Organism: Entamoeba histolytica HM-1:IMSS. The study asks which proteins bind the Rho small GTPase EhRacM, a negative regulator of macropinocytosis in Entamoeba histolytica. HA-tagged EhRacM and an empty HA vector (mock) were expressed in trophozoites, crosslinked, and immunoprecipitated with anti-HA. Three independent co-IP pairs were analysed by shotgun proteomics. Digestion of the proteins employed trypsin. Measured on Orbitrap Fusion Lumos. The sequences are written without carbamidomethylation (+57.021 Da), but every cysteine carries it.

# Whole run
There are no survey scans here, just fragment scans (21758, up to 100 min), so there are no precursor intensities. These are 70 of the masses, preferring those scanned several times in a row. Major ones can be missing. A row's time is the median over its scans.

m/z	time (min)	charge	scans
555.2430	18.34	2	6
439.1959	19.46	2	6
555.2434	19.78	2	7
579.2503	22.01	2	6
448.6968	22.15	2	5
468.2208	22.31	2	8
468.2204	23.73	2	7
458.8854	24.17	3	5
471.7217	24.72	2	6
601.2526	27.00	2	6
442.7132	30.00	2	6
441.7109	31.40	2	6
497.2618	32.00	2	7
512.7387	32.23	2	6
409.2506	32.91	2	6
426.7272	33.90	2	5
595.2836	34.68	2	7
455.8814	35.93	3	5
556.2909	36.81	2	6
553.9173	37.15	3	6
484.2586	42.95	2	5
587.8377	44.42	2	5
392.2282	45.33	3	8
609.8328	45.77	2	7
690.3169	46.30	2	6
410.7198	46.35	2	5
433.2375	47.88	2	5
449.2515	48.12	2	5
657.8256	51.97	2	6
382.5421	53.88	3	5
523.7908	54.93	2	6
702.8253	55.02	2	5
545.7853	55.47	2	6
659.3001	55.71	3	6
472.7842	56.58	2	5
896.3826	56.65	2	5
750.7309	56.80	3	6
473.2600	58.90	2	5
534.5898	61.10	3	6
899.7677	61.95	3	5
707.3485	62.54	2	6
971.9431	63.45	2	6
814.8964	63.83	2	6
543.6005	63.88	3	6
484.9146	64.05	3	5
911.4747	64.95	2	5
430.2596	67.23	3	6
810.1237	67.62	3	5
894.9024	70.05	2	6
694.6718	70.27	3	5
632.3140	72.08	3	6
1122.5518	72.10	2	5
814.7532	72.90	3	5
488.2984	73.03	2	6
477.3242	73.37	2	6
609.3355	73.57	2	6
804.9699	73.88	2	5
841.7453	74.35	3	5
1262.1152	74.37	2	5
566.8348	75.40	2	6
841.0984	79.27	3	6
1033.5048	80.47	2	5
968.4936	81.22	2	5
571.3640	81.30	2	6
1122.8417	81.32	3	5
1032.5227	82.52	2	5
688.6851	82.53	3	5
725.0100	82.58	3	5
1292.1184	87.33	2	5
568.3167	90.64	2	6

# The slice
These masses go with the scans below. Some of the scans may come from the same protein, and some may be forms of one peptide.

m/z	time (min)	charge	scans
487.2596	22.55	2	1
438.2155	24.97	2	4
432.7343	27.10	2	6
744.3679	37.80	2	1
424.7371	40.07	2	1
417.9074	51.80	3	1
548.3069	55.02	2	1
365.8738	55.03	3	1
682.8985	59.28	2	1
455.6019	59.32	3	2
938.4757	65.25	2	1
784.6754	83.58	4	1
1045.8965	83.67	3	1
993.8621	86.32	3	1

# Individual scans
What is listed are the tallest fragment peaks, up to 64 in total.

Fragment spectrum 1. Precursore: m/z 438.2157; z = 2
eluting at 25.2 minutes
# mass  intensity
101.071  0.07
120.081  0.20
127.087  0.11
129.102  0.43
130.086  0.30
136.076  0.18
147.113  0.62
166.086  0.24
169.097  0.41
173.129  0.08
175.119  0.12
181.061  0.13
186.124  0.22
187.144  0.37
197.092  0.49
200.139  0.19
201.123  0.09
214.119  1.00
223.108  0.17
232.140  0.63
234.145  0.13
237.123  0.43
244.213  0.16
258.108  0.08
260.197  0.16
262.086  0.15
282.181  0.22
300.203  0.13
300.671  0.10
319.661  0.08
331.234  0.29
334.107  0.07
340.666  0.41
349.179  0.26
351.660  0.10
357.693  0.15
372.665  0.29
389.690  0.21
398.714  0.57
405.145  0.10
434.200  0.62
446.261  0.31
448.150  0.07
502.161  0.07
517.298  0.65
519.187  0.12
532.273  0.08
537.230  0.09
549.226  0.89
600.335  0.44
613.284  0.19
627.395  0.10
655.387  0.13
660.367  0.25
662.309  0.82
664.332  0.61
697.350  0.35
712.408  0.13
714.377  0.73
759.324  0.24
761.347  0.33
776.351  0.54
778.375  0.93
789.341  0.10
Annotated peaks: {"175.119": "y1", "232.140": "y2", "434.200": "y4", "549.226": "y5", "662.309": "y6", "776.351": "y7", "214.119": "b2", "759.324": "y7-NH3", "197.092": "b2-NH3", "186.124": "a2"}
Proposed sequence: VNIDSDGR
Assignment confidence: firm
From: fructose-bisphosphate aldolase (EHI_098570, C4LXD7)

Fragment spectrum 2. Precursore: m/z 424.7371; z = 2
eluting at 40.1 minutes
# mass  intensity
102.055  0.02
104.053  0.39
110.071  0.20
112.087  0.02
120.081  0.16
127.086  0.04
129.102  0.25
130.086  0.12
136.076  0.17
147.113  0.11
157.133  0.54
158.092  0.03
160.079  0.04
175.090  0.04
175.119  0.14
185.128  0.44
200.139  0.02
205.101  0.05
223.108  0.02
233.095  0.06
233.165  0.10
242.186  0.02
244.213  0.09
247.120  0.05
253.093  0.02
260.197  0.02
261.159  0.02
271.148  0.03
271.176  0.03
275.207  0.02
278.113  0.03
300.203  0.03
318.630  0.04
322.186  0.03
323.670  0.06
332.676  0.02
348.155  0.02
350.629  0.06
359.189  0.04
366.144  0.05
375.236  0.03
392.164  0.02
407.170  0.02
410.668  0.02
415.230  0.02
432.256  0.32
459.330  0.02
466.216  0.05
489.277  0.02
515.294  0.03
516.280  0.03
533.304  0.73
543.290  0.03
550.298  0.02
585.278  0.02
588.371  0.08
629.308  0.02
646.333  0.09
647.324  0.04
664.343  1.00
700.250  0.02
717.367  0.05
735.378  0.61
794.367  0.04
Annotated peaks: {"175.119": "y1", "375.236": "y3", "432.256": "y4", "533.304": "y5", "664.343": "y6", "332.676": "y6²⁺", "735.378": "y7", "185.128": "b2", "158.092": "y1-NH3", "271.176": "y2-NH3", "415.230": "y4-NH3", "515.294": "y5-H2O", "516.280": "y5-NH3", "646.333": "y6-H2O", "647.324": "y6-NH3", "323.670": "y6-H2O²⁺", "717.367": "y7-H2O", "359.189": "y7-H2O²⁺", "157.133": "a2", "205.101": "int. MT-CO", "233.095": "int. MT", "104.053": "imm(M)", "112.087": "imm(R-NH3)"}
Proposed sequence: LAMTGSIR
Assignment confidence: firm
From: fructose-bisphosphate aldolase (EHI_098570, C4LXD7)

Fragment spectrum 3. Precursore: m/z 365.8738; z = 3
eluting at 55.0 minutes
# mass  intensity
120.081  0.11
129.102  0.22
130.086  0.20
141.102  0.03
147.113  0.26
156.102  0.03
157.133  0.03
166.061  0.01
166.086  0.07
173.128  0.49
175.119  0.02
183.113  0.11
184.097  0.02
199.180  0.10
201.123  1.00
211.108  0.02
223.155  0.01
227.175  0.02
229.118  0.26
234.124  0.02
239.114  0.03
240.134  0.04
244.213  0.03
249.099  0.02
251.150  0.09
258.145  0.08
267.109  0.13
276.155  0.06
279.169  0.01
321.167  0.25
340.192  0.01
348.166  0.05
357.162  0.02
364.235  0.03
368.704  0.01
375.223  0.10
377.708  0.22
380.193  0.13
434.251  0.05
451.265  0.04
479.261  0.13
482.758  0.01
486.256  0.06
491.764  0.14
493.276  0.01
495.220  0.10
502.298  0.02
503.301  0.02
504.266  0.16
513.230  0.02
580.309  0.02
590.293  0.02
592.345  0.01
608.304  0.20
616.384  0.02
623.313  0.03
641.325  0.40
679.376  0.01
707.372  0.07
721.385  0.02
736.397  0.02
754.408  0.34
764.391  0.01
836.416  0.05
Annotated peaks: {"147.113": "y1", "276.155": "y2", "375.223": "y3", "504.266": "y4", "641.325": "y5", "321.167": "y5²⁺", "754.408": "y6", "377.708": "y6²⁺", "434.251": "y7²⁺", "491.764": "y8²⁺", "229.118": "b2", "592.345": "b5", "721.385": "b6", "129.102": "y1-H2O", "130.086": "y1-NH3", "258.145": "y2-H2O", "486.256": "y4-H2O", "623.313": "y5-H2O", "736.397": "y6-H2O", "368.704": "y6-H2O²⁺", "482.758": "y8-H2O²⁺", "211.108": "b2-H2O", "201.123": "a2", "199.180": "int. IL-CO", "223.155": "int. LH-CO", "227.175": "int. IL", "239.114": "int. HE-CO", "249.099": "int. HE-H2O", "251.150": "int. LH", "267.109": "int. HE", "364.235": "int. ILH", "380.193": "int. LHE", "479.261": "int. DILH", "493.276": "int. ILHE", "495.220": "int. HEVE"}
Proposed sequence: LDILHEVEK
Assignment confidence: firm
From: fructose-bisphosphate aldolase (EHI_098570, C4LXD7)

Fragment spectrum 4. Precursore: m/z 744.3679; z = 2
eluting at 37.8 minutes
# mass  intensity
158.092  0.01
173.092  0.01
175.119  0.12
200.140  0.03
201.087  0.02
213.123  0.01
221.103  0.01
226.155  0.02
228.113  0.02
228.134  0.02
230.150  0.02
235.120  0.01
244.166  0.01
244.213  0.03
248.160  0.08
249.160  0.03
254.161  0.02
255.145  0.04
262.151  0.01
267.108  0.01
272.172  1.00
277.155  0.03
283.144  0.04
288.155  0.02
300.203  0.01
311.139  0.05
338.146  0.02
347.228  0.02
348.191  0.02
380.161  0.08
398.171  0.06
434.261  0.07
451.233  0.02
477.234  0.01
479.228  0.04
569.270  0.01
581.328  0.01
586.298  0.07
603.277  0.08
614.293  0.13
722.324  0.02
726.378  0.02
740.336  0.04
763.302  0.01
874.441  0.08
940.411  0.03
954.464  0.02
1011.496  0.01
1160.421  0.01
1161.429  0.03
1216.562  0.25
Annotated peaks: {"175.119": "y1", "272.172": "y2", "874.441": "y7", "1011.496": "y8", "277.155": "b2", "348.191": "b3", "477.234": "b4", "614.293": "b5", "954.464": "b8", "1216.562": "b10", "158.092": "y1-NH3", "254.161": "y2-H2O", "255.145": "y2-NH3", "249.160": "a2", "586.298": "a5", "173.092": "int. AE-CO", "201.087": "int. AE", "226.155": "int. PK", "235.120": "int. HP", "267.108": "int. EH", "338.146": "int. AEH", "451.233": "int. LAEH", "603.277": "int. PKDFD"}
Proposed sequence: YLAEHPKDFDPR
Assignment confidence: firm
From: fructose-bisphosphate aldolase (EHI_098570, C4LXD7)

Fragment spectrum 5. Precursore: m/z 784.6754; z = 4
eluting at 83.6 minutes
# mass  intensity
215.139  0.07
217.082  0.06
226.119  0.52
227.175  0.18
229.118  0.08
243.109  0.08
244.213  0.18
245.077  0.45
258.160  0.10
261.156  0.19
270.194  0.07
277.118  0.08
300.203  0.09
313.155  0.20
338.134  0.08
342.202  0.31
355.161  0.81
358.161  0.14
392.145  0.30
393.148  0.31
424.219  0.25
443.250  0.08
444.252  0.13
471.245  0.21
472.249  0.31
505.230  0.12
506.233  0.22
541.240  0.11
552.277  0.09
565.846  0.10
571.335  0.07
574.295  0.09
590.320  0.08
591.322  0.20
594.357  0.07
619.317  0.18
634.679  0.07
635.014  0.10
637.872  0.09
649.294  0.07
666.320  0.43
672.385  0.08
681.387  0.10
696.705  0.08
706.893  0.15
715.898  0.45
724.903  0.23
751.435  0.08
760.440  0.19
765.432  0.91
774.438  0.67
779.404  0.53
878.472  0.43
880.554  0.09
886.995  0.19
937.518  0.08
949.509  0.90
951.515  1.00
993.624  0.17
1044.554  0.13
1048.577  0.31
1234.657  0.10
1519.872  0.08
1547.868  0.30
Annotated peaks: {"261.156": "y3", "424.219": "y4", "552.277": "y5", "666.320": "y6", "779.404": "y7", "878.472": "y8", "949.509": "y9", "1048.577": "y10", "1234.657": "y11", "270.194": "b2", "571.335": "b5", "993.624": "b9", "565.846": "b10²⁺", "594.357": "b11²⁺", "637.872": "b12²⁺", "681.387": "b13²⁺", "724.903": "b14²⁺", "1547.868": "b15", "774.438": "b15²⁺", "886.995": "b17²⁺", "951.515": "b18²⁺", "634.679": "b18³⁺", "1044.554": "b19²⁺", "696.705": "b19³⁺", "649.294": "y6-NH3", "672.385": "b13-H2O²⁺", "715.898": "b14-H2O²⁺", "765.432": "b15-H2O²⁺", "1519.872": "a15", "226.119": "int. PQ", "243.109": "int. NQ", "355.161": "int. PQE", "541.240": "int. PQEW", "635.014": "b18³⁺ isotope"}
Proposed sequence: RIPGFPIVLHGSSSVPQEWVAVINQYGGK
Assignment confidence: firm
From: fructose-bisphosphate aldolase (EHI_098570, C4LXD7)

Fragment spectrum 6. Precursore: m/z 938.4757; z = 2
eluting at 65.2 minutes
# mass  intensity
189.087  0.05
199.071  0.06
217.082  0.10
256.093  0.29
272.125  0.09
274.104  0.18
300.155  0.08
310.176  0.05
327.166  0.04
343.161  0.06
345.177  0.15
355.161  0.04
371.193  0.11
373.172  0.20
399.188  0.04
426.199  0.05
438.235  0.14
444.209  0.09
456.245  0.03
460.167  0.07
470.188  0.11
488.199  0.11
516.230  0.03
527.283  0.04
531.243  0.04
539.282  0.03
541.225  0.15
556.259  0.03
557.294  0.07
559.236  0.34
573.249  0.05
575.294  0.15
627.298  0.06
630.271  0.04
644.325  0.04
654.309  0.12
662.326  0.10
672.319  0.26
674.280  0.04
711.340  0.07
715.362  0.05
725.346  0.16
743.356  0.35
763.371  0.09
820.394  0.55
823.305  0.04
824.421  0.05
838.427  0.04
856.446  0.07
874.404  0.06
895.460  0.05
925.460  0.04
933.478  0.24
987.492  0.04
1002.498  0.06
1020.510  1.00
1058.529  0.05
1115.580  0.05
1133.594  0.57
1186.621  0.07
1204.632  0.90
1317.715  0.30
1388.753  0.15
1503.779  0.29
Annotated peaks: {"310.176": "y2", "438.235": "y4", "575.294": "y5", "662.326": "y6", "763.371": "y7", "820.394": "y8", "933.478": "y9", "1020.510": "y10", "1133.594": "y11", "1204.632": "y12", "1317.715": "y13", "1388.753": "y14", "1503.779": "y15", "217.082": "b2", "274.104": "b3", "373.172": "b4", "488.199": "b5", "559.236": "b6", "672.319": "b7", "743.356": "b8", "856.446": "b9", "1002.498": "y10-H2O", "1115.580": "y11-H2O", "1186.621": "y12-H2O", "199.071": "b2-H2O", "256.093": "b3-H2O", "355.161": "b4-H2O", "470.188": "b5-H2O", "541.225": "b6-H2O", "654.309": "b7-H2O", "725.346": "b8-H2O", "838.427": "b9-H2O", "925.460": "b10-H2O", "189.087": "a2", "345.177": "a4", "531.243": "a6", "644.325": "a7", "715.362": "a8", "272.125": "int. GVD", "300.155": "int. DAL", "343.161": "int. GVDA", "371.193": "int. DALA"}
Proposed sequence: DTGVDALAISIGTSHGAYK
Assignment confidence: firm
From: fructose-bisphosphate aldolase (EHI_098570, C4LXD7)

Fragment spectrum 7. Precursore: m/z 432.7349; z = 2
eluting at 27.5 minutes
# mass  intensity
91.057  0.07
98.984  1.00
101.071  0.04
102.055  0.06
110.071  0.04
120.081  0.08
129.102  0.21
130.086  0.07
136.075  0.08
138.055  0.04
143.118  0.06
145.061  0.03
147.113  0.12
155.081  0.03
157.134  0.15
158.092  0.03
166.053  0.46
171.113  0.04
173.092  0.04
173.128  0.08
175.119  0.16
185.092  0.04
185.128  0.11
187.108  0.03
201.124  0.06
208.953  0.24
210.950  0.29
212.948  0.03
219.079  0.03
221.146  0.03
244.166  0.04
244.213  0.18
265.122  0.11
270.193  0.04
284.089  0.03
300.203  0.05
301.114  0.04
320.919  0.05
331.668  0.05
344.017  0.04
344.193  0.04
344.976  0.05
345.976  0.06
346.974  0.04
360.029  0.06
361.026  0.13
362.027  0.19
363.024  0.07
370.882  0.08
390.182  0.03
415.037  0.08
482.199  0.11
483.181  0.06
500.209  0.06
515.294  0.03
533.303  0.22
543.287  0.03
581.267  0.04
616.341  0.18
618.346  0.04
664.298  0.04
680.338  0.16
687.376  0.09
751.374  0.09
Compared with scan 2, the neutral mass is about 16.00 Da heavier. Shared peaks include scan 2's b2, y1 and y5. Shifted by that mass: scan 2's y6 to 680.338, y7 to 751.374.
Annotated peaks: {"175.119": "y1", "533.303": "y5", "680.338": "y6", "751.374": "y7", "185.128": "b2", "158.092": "y1-NH3", "270.193": "y2-H2O", "515.294": "y5-H2O", "616.341": "y6-CH4SO", "331.668": "y6-H2O²⁺", "687.376": "y7-CH4SO", "157.134": "a2"}
Proposed sequence: LAM[Oxidation]TGSIR
Assignment confidence: firm
From: fructose-bisphosphate aldolase (EHI_098570, C4LXD7)

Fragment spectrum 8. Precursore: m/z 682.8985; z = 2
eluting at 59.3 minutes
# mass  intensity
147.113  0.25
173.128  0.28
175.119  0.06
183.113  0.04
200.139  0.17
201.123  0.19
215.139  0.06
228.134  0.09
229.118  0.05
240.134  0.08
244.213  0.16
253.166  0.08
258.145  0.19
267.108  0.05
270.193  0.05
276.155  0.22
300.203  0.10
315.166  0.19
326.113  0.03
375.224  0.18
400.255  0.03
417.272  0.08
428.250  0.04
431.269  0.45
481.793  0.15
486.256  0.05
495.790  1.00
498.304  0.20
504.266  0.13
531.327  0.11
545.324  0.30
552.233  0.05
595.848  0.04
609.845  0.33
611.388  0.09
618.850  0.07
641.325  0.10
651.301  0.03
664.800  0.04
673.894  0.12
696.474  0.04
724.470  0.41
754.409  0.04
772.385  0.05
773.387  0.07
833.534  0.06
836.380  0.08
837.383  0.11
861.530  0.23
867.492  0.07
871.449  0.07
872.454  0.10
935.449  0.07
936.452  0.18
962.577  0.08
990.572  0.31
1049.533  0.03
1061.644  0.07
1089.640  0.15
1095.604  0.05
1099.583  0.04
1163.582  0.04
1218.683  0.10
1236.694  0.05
Compared with scan 3, this peptide measures about 269.18 Da heavier. The peaks in common include that scan's y1, y2, y3, y4, y5 and y6. Shifted by that mass: scan 3's b2 to 498.304 (b4 here), b5 to 861.530 (b7 here), b6 to 990.572 (b8 here).
Annotated peaks: {"147.113": "y1", "276.155": "y2", "375.224": "y3", "504.266": "y4", "641.325": "y5", "754.409": "y6", "867.492": "y7", "1095.604": "y9", "270.193": "b2", "498.304": "b4", "611.388": "b5", "724.470": "b6", "861.530": "b7", "431.269": "b7²⁺", "990.572": "b8", "495.790": "b8²⁺", "1089.640": "b9", "545.324": "b9²⁺", "1218.683": "b10", "609.845": "b10²⁺", "258.145": "y2-H2O", "486.256": "y4-H2O", "253.166": "b2-NH3", "696.474": "a6", "833.534": "a7", "962.577": "a8", "1061.644": "a9", "673.894": "p-H2O²⁺", "229.118": "int. LD", "267.108": "int. HE"}
Proposed sequence: IRLDILHEVEK
Assignment confidence: firm
From: fructose-bisphosphate aldolase (EHI_098570, C4LXD7)
Probably co-isolated: SLNIVNAVM[Oxidation]EEK, charge 2, m/z 681.85; its peaks: b2 201.123, b3 315.166, b4 428.250, y4 552.233, y5 651.301, y7 836.380, y8 935.449

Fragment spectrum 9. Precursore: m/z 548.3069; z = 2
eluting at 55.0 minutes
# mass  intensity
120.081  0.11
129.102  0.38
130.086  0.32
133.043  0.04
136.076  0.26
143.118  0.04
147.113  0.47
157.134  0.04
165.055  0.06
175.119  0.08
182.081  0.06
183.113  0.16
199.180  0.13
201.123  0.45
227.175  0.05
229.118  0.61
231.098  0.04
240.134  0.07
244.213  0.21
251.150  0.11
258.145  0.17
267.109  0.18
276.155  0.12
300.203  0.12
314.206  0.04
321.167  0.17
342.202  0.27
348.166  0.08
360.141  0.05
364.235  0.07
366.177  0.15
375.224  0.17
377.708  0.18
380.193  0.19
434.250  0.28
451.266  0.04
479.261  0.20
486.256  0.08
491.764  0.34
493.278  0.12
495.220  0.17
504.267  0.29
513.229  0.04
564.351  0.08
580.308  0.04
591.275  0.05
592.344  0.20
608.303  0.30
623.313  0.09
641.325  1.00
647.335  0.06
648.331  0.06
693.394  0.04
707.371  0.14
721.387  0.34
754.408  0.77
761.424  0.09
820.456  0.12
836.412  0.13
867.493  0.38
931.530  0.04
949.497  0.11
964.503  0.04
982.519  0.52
Same neutral mass as scan 3, in a different charge state and at about the same time. Recurring here: scan 3's y3, y4, y5, y5²⁺, y6, y6²⁺, y7²⁺ and y8²⁺.
Annotated peaks: {"147.113": "y1", "276.155": "y2", "375.224": "y3", "504.267": "y4", "641.325": "y5", "321.167": "y5²⁺", "754.408": "y6", "377.708": "y6²⁺", "867.493": "y7", "434.250": "y7²⁺", "982.519": "y8", "491.764": "y8²⁺", "229.118": "b2", "342.202": "b3", "592.344": "b5", "721.387": "b6", "820.456": "b7", "949.497": "b8", "129.102": "y1-H2O", "130.086": "y1-NH3", "258.145": "y2-H2O", "486.256": "y4-H2O", "623.313": "y5-H2O", "964.503": "y8-H2O", "201.123": "a2", "314.206": "a3", "564.351": "a5", "693.394": "a6", "199.180": "int. IL-CO", "227.175": "int. IL", "251.150": "int. LH", "267.109": "int. HE", "348.166": "int. HEV-H2O", "364.235": "int. ILH", "366.177": "int. HEV", "380.193": "int. LHE", "479.261": "int. DILH", "493.278": "int. ILHE", "495.220": "int. HEVE"}
Proposed sequence: LDILHEVEK
Assignment confidence: firm
From: fructose-bisphosphate aldolase (EHI_098570, C4LXD7)

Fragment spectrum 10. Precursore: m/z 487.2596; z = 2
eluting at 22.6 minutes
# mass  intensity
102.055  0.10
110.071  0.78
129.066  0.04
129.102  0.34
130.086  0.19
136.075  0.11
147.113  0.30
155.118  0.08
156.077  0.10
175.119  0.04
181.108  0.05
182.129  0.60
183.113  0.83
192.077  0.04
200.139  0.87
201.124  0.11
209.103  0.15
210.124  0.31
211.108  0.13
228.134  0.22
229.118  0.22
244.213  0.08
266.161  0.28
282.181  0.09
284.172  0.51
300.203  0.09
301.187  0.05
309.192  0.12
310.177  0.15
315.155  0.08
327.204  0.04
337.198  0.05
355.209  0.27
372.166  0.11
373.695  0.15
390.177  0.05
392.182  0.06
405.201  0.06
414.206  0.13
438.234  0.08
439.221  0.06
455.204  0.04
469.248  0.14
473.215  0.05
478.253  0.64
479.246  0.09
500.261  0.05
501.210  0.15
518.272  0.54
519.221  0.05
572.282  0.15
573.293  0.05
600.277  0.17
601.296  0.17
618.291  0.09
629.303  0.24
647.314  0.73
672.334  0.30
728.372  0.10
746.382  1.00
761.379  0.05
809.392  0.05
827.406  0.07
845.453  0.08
Annotated peaks: {"147.113": "y1", "284.172": "y2", "355.209": "y3", "518.272": "y4", "647.314": "y5", "746.382": "y6", "373.695": "y6²⁺", "845.453": "y7", "228.134": "b2", "327.204": "b3", "827.406": "b7", "414.206": "b7²⁺", "129.102": "y1-H2O", "130.086": "y1-NH3", "266.161": "y2-H2O", "337.198": "y3-H2O", "500.261": "y4-H2O", "629.303": "y5-H2O", "315.155": "y5-H2O²⁺", "728.372": "y6-H2O", "210.124": "b2-H2O", "211.108": "b2-NH3", "309.192": "b3-H2O", "310.177": "b3-NH3", "438.234": "b4-H2O", "439.221": "b4-NH3", "601.296": "b5-H2O", "672.334": "b6-H2O", "809.392": "b7-H2O", "405.201": "b7-H2O²⁺", "200.139": "a2", "478.253": "p-H2O²⁺", "181.108": "int. AH-CO", "201.124": "int. VE-CO", "209.103": "int. AH", "229.118": "int. VE", "372.166": "int. YAH", "392.182": "int. VEY", "501.210": "int. EYAH", "102.055": "imm(E)", "110.071": "imm(H)", "136.075": "imm(Y)"}
Proposed sequence: QVVEYAHK
Assignment confidence: firm
From: fructose-bisphosphate aldolase (EHI_098570, C4LXD7)

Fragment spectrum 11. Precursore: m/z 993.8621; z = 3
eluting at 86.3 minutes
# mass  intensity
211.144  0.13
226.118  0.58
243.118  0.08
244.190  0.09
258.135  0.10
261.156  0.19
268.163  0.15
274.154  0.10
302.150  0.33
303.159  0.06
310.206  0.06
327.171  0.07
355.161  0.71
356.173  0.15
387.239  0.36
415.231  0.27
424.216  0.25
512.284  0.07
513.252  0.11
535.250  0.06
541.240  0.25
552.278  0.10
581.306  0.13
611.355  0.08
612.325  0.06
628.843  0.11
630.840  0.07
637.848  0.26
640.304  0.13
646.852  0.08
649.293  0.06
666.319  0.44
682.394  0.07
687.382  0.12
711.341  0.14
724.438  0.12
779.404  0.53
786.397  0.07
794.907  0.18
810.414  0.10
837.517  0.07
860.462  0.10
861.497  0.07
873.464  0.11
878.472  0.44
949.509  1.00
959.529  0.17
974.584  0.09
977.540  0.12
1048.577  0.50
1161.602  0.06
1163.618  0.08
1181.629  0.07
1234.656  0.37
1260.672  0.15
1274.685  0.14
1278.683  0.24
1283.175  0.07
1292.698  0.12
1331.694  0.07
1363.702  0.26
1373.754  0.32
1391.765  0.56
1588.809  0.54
Against scan 5, the neutral mass is about 156.11 Da lighter. The peaks in common include scan 5's y4, y5, y6, y7, y8, y9, y10 and y11. Shifted by that mass, divided by the ion's charge: scan 5's b5 to 415.231 (b4 here), b9 to 837.517 (b8 here), b14²⁺ to 646.852 (b13²⁺ here), b15 to 1391.765 (b14 here), b18²⁺ to 873.464 (b17²⁺ here).
Annotated peaks: {"261.156": "y3", "424.216": "y4", "552.278": "y5", "666.319": "y6", "779.404": "y7", "878.472": "y8", "949.509": "y9", "1048.577": "y10", "1234.656": "y11", "1363.702": "y12", "1588.809": "y14", "794.907": "y14²⁺", "1283.175": "y24²⁺", "211.144": "b2", "268.163": "b3", "415.231": "b4", "512.284": "b5", "724.438": "b7", "837.517": "b8", "974.584": "b9", "1292.698": "b13", "646.852": "b13²⁺", "1391.765": "b14", "873.464": "b17²⁺", "1278.683": "b24²⁺", "535.250": "y5-NH3", "649.293": "y6-NH3", "786.397": "y14-NH3²⁺", "1274.685": "b13-H2O", "637.848": "b13-H2O²⁺", "1373.754": "b14-H2O", "687.382": "b14-H2O²⁺", "387.239": "a4", "226.118": "int. PQ", "302.150": "int. PGF", "355.161": "int. PQE", "541.240": "int. PQEW", "611.355": "int. PGFPIV", "640.304": "int. PQEWV", "711.341": "int. PQEWVA"}
Proposed sequence: IPGFPIVLHGSSSVPQEWVAVINQYGGK
Assignment confidence: firm
From: fructose-bisphosphate aldolase (EHI_098570, C4LXD7)

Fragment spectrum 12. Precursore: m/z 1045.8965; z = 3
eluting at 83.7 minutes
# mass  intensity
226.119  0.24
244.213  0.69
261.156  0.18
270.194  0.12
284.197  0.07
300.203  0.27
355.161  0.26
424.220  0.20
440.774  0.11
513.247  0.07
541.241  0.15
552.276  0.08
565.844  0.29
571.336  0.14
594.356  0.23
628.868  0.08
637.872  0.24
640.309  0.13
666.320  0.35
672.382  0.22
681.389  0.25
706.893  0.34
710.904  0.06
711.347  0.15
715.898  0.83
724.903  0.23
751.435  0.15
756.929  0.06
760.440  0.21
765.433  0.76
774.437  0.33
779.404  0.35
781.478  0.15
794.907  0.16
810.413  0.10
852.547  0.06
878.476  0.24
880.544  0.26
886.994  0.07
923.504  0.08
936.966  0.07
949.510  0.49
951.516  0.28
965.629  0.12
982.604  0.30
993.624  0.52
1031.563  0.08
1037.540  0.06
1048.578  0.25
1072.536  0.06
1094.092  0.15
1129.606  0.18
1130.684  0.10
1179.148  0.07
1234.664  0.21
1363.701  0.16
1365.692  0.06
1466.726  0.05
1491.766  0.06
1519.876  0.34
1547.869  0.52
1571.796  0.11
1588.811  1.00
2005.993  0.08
The same neutral mass as scan 5, in a different charge state and at about the same time. The peaks in common include scan 5's y4, y5, y6, y7, y8, y9, y10 and y11.
Annotated peaks: {"261.156": "y3", "424.220": "y4", "552.276": "y5", "666.320": "y6", "779.404": "y7", "878.476": "y8", "949.510": "y9", "1048.578": "y10", "1234.664": "y11", "1363.701": "y12", "1491.766": "y13", "1588.811": "y14", "794.907": "y14²⁺", "2005.993": "y19", "270.194": "b2", "571.336": "b5", "781.478": "b7", "880.544": "b8", "440.774": "b8²⁺", "993.624": "b9", "1130.684": "b10", "565.844": "b10²⁺", "594.356": "b11²⁺", "637.872": "b12²⁺", "681.389": "b13²⁺", "724.903": "b14²⁺", "1547.869": "b15", "774.437": "b15²⁺", "886.994": "b17²⁺", "951.516": "b18²⁺", "1094.092": "b20²⁺", "1129.606": "b21²⁺", "1179.148": "b22²⁺", "1571.796": "y14-NH3", "628.868": "b12-H2O²⁺", "672.382": "b13-H2O²⁺", "715.898": "b14-H2O²⁺", "765.433": "b15-H2O²⁺", "852.547": "a8", "965.629": "a9", "1519.876": "a15", "226.119": "int. PQ", "284.197": "int. AVI", "355.161": "int. PQE", "541.241": "int. PQEW", "640.309": "int. PQEWV", "711.347": "int. PQEWVA"}
Proposed sequence: RIPGFPIVLHGSSSVPQEWVAVINQYGGK
Assignment confidence: firm
From: fructose-bisphosphate aldolase (EHI_098570, C4LXD7)

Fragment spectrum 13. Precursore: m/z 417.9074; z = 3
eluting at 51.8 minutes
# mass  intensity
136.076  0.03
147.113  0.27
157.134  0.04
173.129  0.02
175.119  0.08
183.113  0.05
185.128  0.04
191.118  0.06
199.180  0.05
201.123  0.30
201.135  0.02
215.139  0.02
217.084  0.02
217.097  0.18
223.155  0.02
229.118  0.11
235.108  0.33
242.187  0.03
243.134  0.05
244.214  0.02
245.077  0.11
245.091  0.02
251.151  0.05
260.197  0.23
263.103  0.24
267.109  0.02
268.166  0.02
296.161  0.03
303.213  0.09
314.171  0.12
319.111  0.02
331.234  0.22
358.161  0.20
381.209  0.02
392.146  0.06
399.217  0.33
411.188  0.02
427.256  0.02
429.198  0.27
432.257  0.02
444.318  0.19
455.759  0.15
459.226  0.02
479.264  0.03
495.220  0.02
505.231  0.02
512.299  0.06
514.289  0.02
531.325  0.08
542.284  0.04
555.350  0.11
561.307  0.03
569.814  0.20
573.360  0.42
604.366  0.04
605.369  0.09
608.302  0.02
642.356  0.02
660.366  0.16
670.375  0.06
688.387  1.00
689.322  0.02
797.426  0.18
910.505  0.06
Against scan 3, the neutral mass is about 156.10 Da heavier. Shared peaks include scan 3's b2. Moved by the same mass: that scan's y1 to 303.213 (y2 here), y2 to 432.257 (y3 here), y3 to 531.325 (y4 here), y4 to 660.366 (y5 here), y5 to 797.426 (y6 here).
Annotated peaks: {"175.119": "y1", "303.213": "y2", "432.257": "y3", "531.325": "y4", "660.366": "y5", "797.426": "y6", "399.217": "y6²⁺", "910.505": "y7", "455.759": "y7²⁺", "512.299": "y8²⁺", "569.814": "y9²⁺", "229.118": "b2", "642.356": "y5-H2O", "201.123": "a2", "358.161": "int. EVE", "479.264": "int. DILH", "495.220": "int. HEVE"}
Proposed sequence: LDILHEVEKR
Assignment confidence: firm
From: fructose-bisphosphate aldolase (EHI_098570, C4LXD7)
Probably co-isolated: FDELALK, charge 2, m/z 418.23; its peaks: y1 147.113, y2 260.197, b2 263.103, y3 331.234, b3 392.146, y4 444.318, b4 505.231, y5 573.360, y6 688.387

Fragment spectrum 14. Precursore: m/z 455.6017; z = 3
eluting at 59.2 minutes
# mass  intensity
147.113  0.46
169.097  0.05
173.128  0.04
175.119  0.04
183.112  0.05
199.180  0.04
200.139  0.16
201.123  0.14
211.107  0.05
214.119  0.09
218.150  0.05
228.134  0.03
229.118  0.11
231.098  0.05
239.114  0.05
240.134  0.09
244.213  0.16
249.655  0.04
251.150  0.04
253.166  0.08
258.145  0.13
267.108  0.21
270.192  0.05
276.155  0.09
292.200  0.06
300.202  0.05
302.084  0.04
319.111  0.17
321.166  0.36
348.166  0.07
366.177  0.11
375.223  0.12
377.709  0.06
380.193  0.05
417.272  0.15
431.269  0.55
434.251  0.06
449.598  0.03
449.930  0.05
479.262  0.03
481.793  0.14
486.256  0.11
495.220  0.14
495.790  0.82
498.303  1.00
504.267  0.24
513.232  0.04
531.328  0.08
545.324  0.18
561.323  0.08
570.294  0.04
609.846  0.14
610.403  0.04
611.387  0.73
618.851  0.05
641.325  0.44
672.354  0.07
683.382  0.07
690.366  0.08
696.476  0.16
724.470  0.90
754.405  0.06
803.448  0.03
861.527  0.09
The same neutral mass as scan 8, at another charge and at about the same time. Recurring here: scan 8's b9²⁺, b10²⁺, y1, y2, y3, y4, y5 and y6.
Annotated peaks: {"147.113": "y1", "276.155": "y2", "375.223": "y3", "504.267": "y4", "641.325": "y5", "321.166": "y5²⁺", "754.405": "y6", "377.709": "y6²⁺", "434.251": "y7²⁺", "270.192": "b2", "498.303": "b4", "249.655": "b4²⁺", "611.387": "b5", "724.470": "b6", "861.527": "b7", "431.269": "b7²⁺", "495.790": "b8²⁺", "545.324": "b9²⁺", "609.846": "b10²⁺", "258.145": "y2-H2O", "486.256": "y4-H2O", "253.166": "b2-NH3", "696.476": "a6", "449.598": "p-H2O³⁺", "449.930": "p-NH3³⁺", "201.123": "int. LD-CO", "229.118": "int. LD", "239.114": "int. HE-CO", "251.150": "int. LH", "267.108": "int. HE", "348.166": "int. HEV-H2O", "366.177": "int. HEV", "380.193": "int. LHE", "479.262": "int. DILH", "495.220": "int. HEVE"}
Proposed sequence: IRLDILHEVEK
Assignment confidence: firm
From: fructose-bisphosphate aldolase (EHI_098570, C4LXD7)

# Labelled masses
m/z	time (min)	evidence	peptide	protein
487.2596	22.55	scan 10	QVVEYAHK	fructose-bisphosphate aldolase (C4LXD7)
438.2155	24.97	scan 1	VNIDSDGR	fructose-bisphosphate aldolase (C4LXD7)
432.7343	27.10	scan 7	LAM[Oxidation]TGSIR	fructose-bisphosphate aldolase (C4LXD7)
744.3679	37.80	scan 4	YLAEHPKDFDPR	fructose-bisphosphate aldolase (C4LXD7)
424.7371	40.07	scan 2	LAMTGSIR	fructose-bisphosphate aldolase (C4LXD7)
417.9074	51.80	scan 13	LDILHEVEKR	fructose-bisphosphate aldolase (C4LXD7)
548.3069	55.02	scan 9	LDILHEVEK	fructose-bisphosphate aldolase (C4LXD7)
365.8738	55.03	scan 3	LDILHEVEK	fructose-bisphosphate aldolase (C4LXD7)
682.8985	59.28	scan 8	IRLDILHEVEK	fructose-bisphosphate aldolase (C4LXD7)
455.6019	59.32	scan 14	IRLDILHEVEK	fructose-bisphosphate aldolase (C4LXD7)
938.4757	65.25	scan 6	DTGVDALAISIGTSHGAYK	fructose-bisphosphate aldolase (C4LXD7)
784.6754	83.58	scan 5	RIPGFPIVLHGSSSVPQEWVAVINQYGGK	fructose-bisphosphate aldolase (C4LXD7)
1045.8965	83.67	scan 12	RIPGFPIVLHGSSSVPQEWVAVINQYGGK	fructose-bisphosphate aldolase (C4LXD7)
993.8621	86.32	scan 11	IPGFPIVLHGSSSVPQEWVAVINQYGGK	fructose-bisphosphate aldolase (C4LXD7)

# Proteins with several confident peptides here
- Scans 1, 2, 3, 4, 5, 6, 7, 8, 9, 10, 11, 12, 13 and 14: 10 peptides of fructose-bisphosphate aldolase (EHI_098570, C4LXD7). These scans cover residues 137-144, 182-200, 209-248, 271-286 and 288-299 of its 330 residues.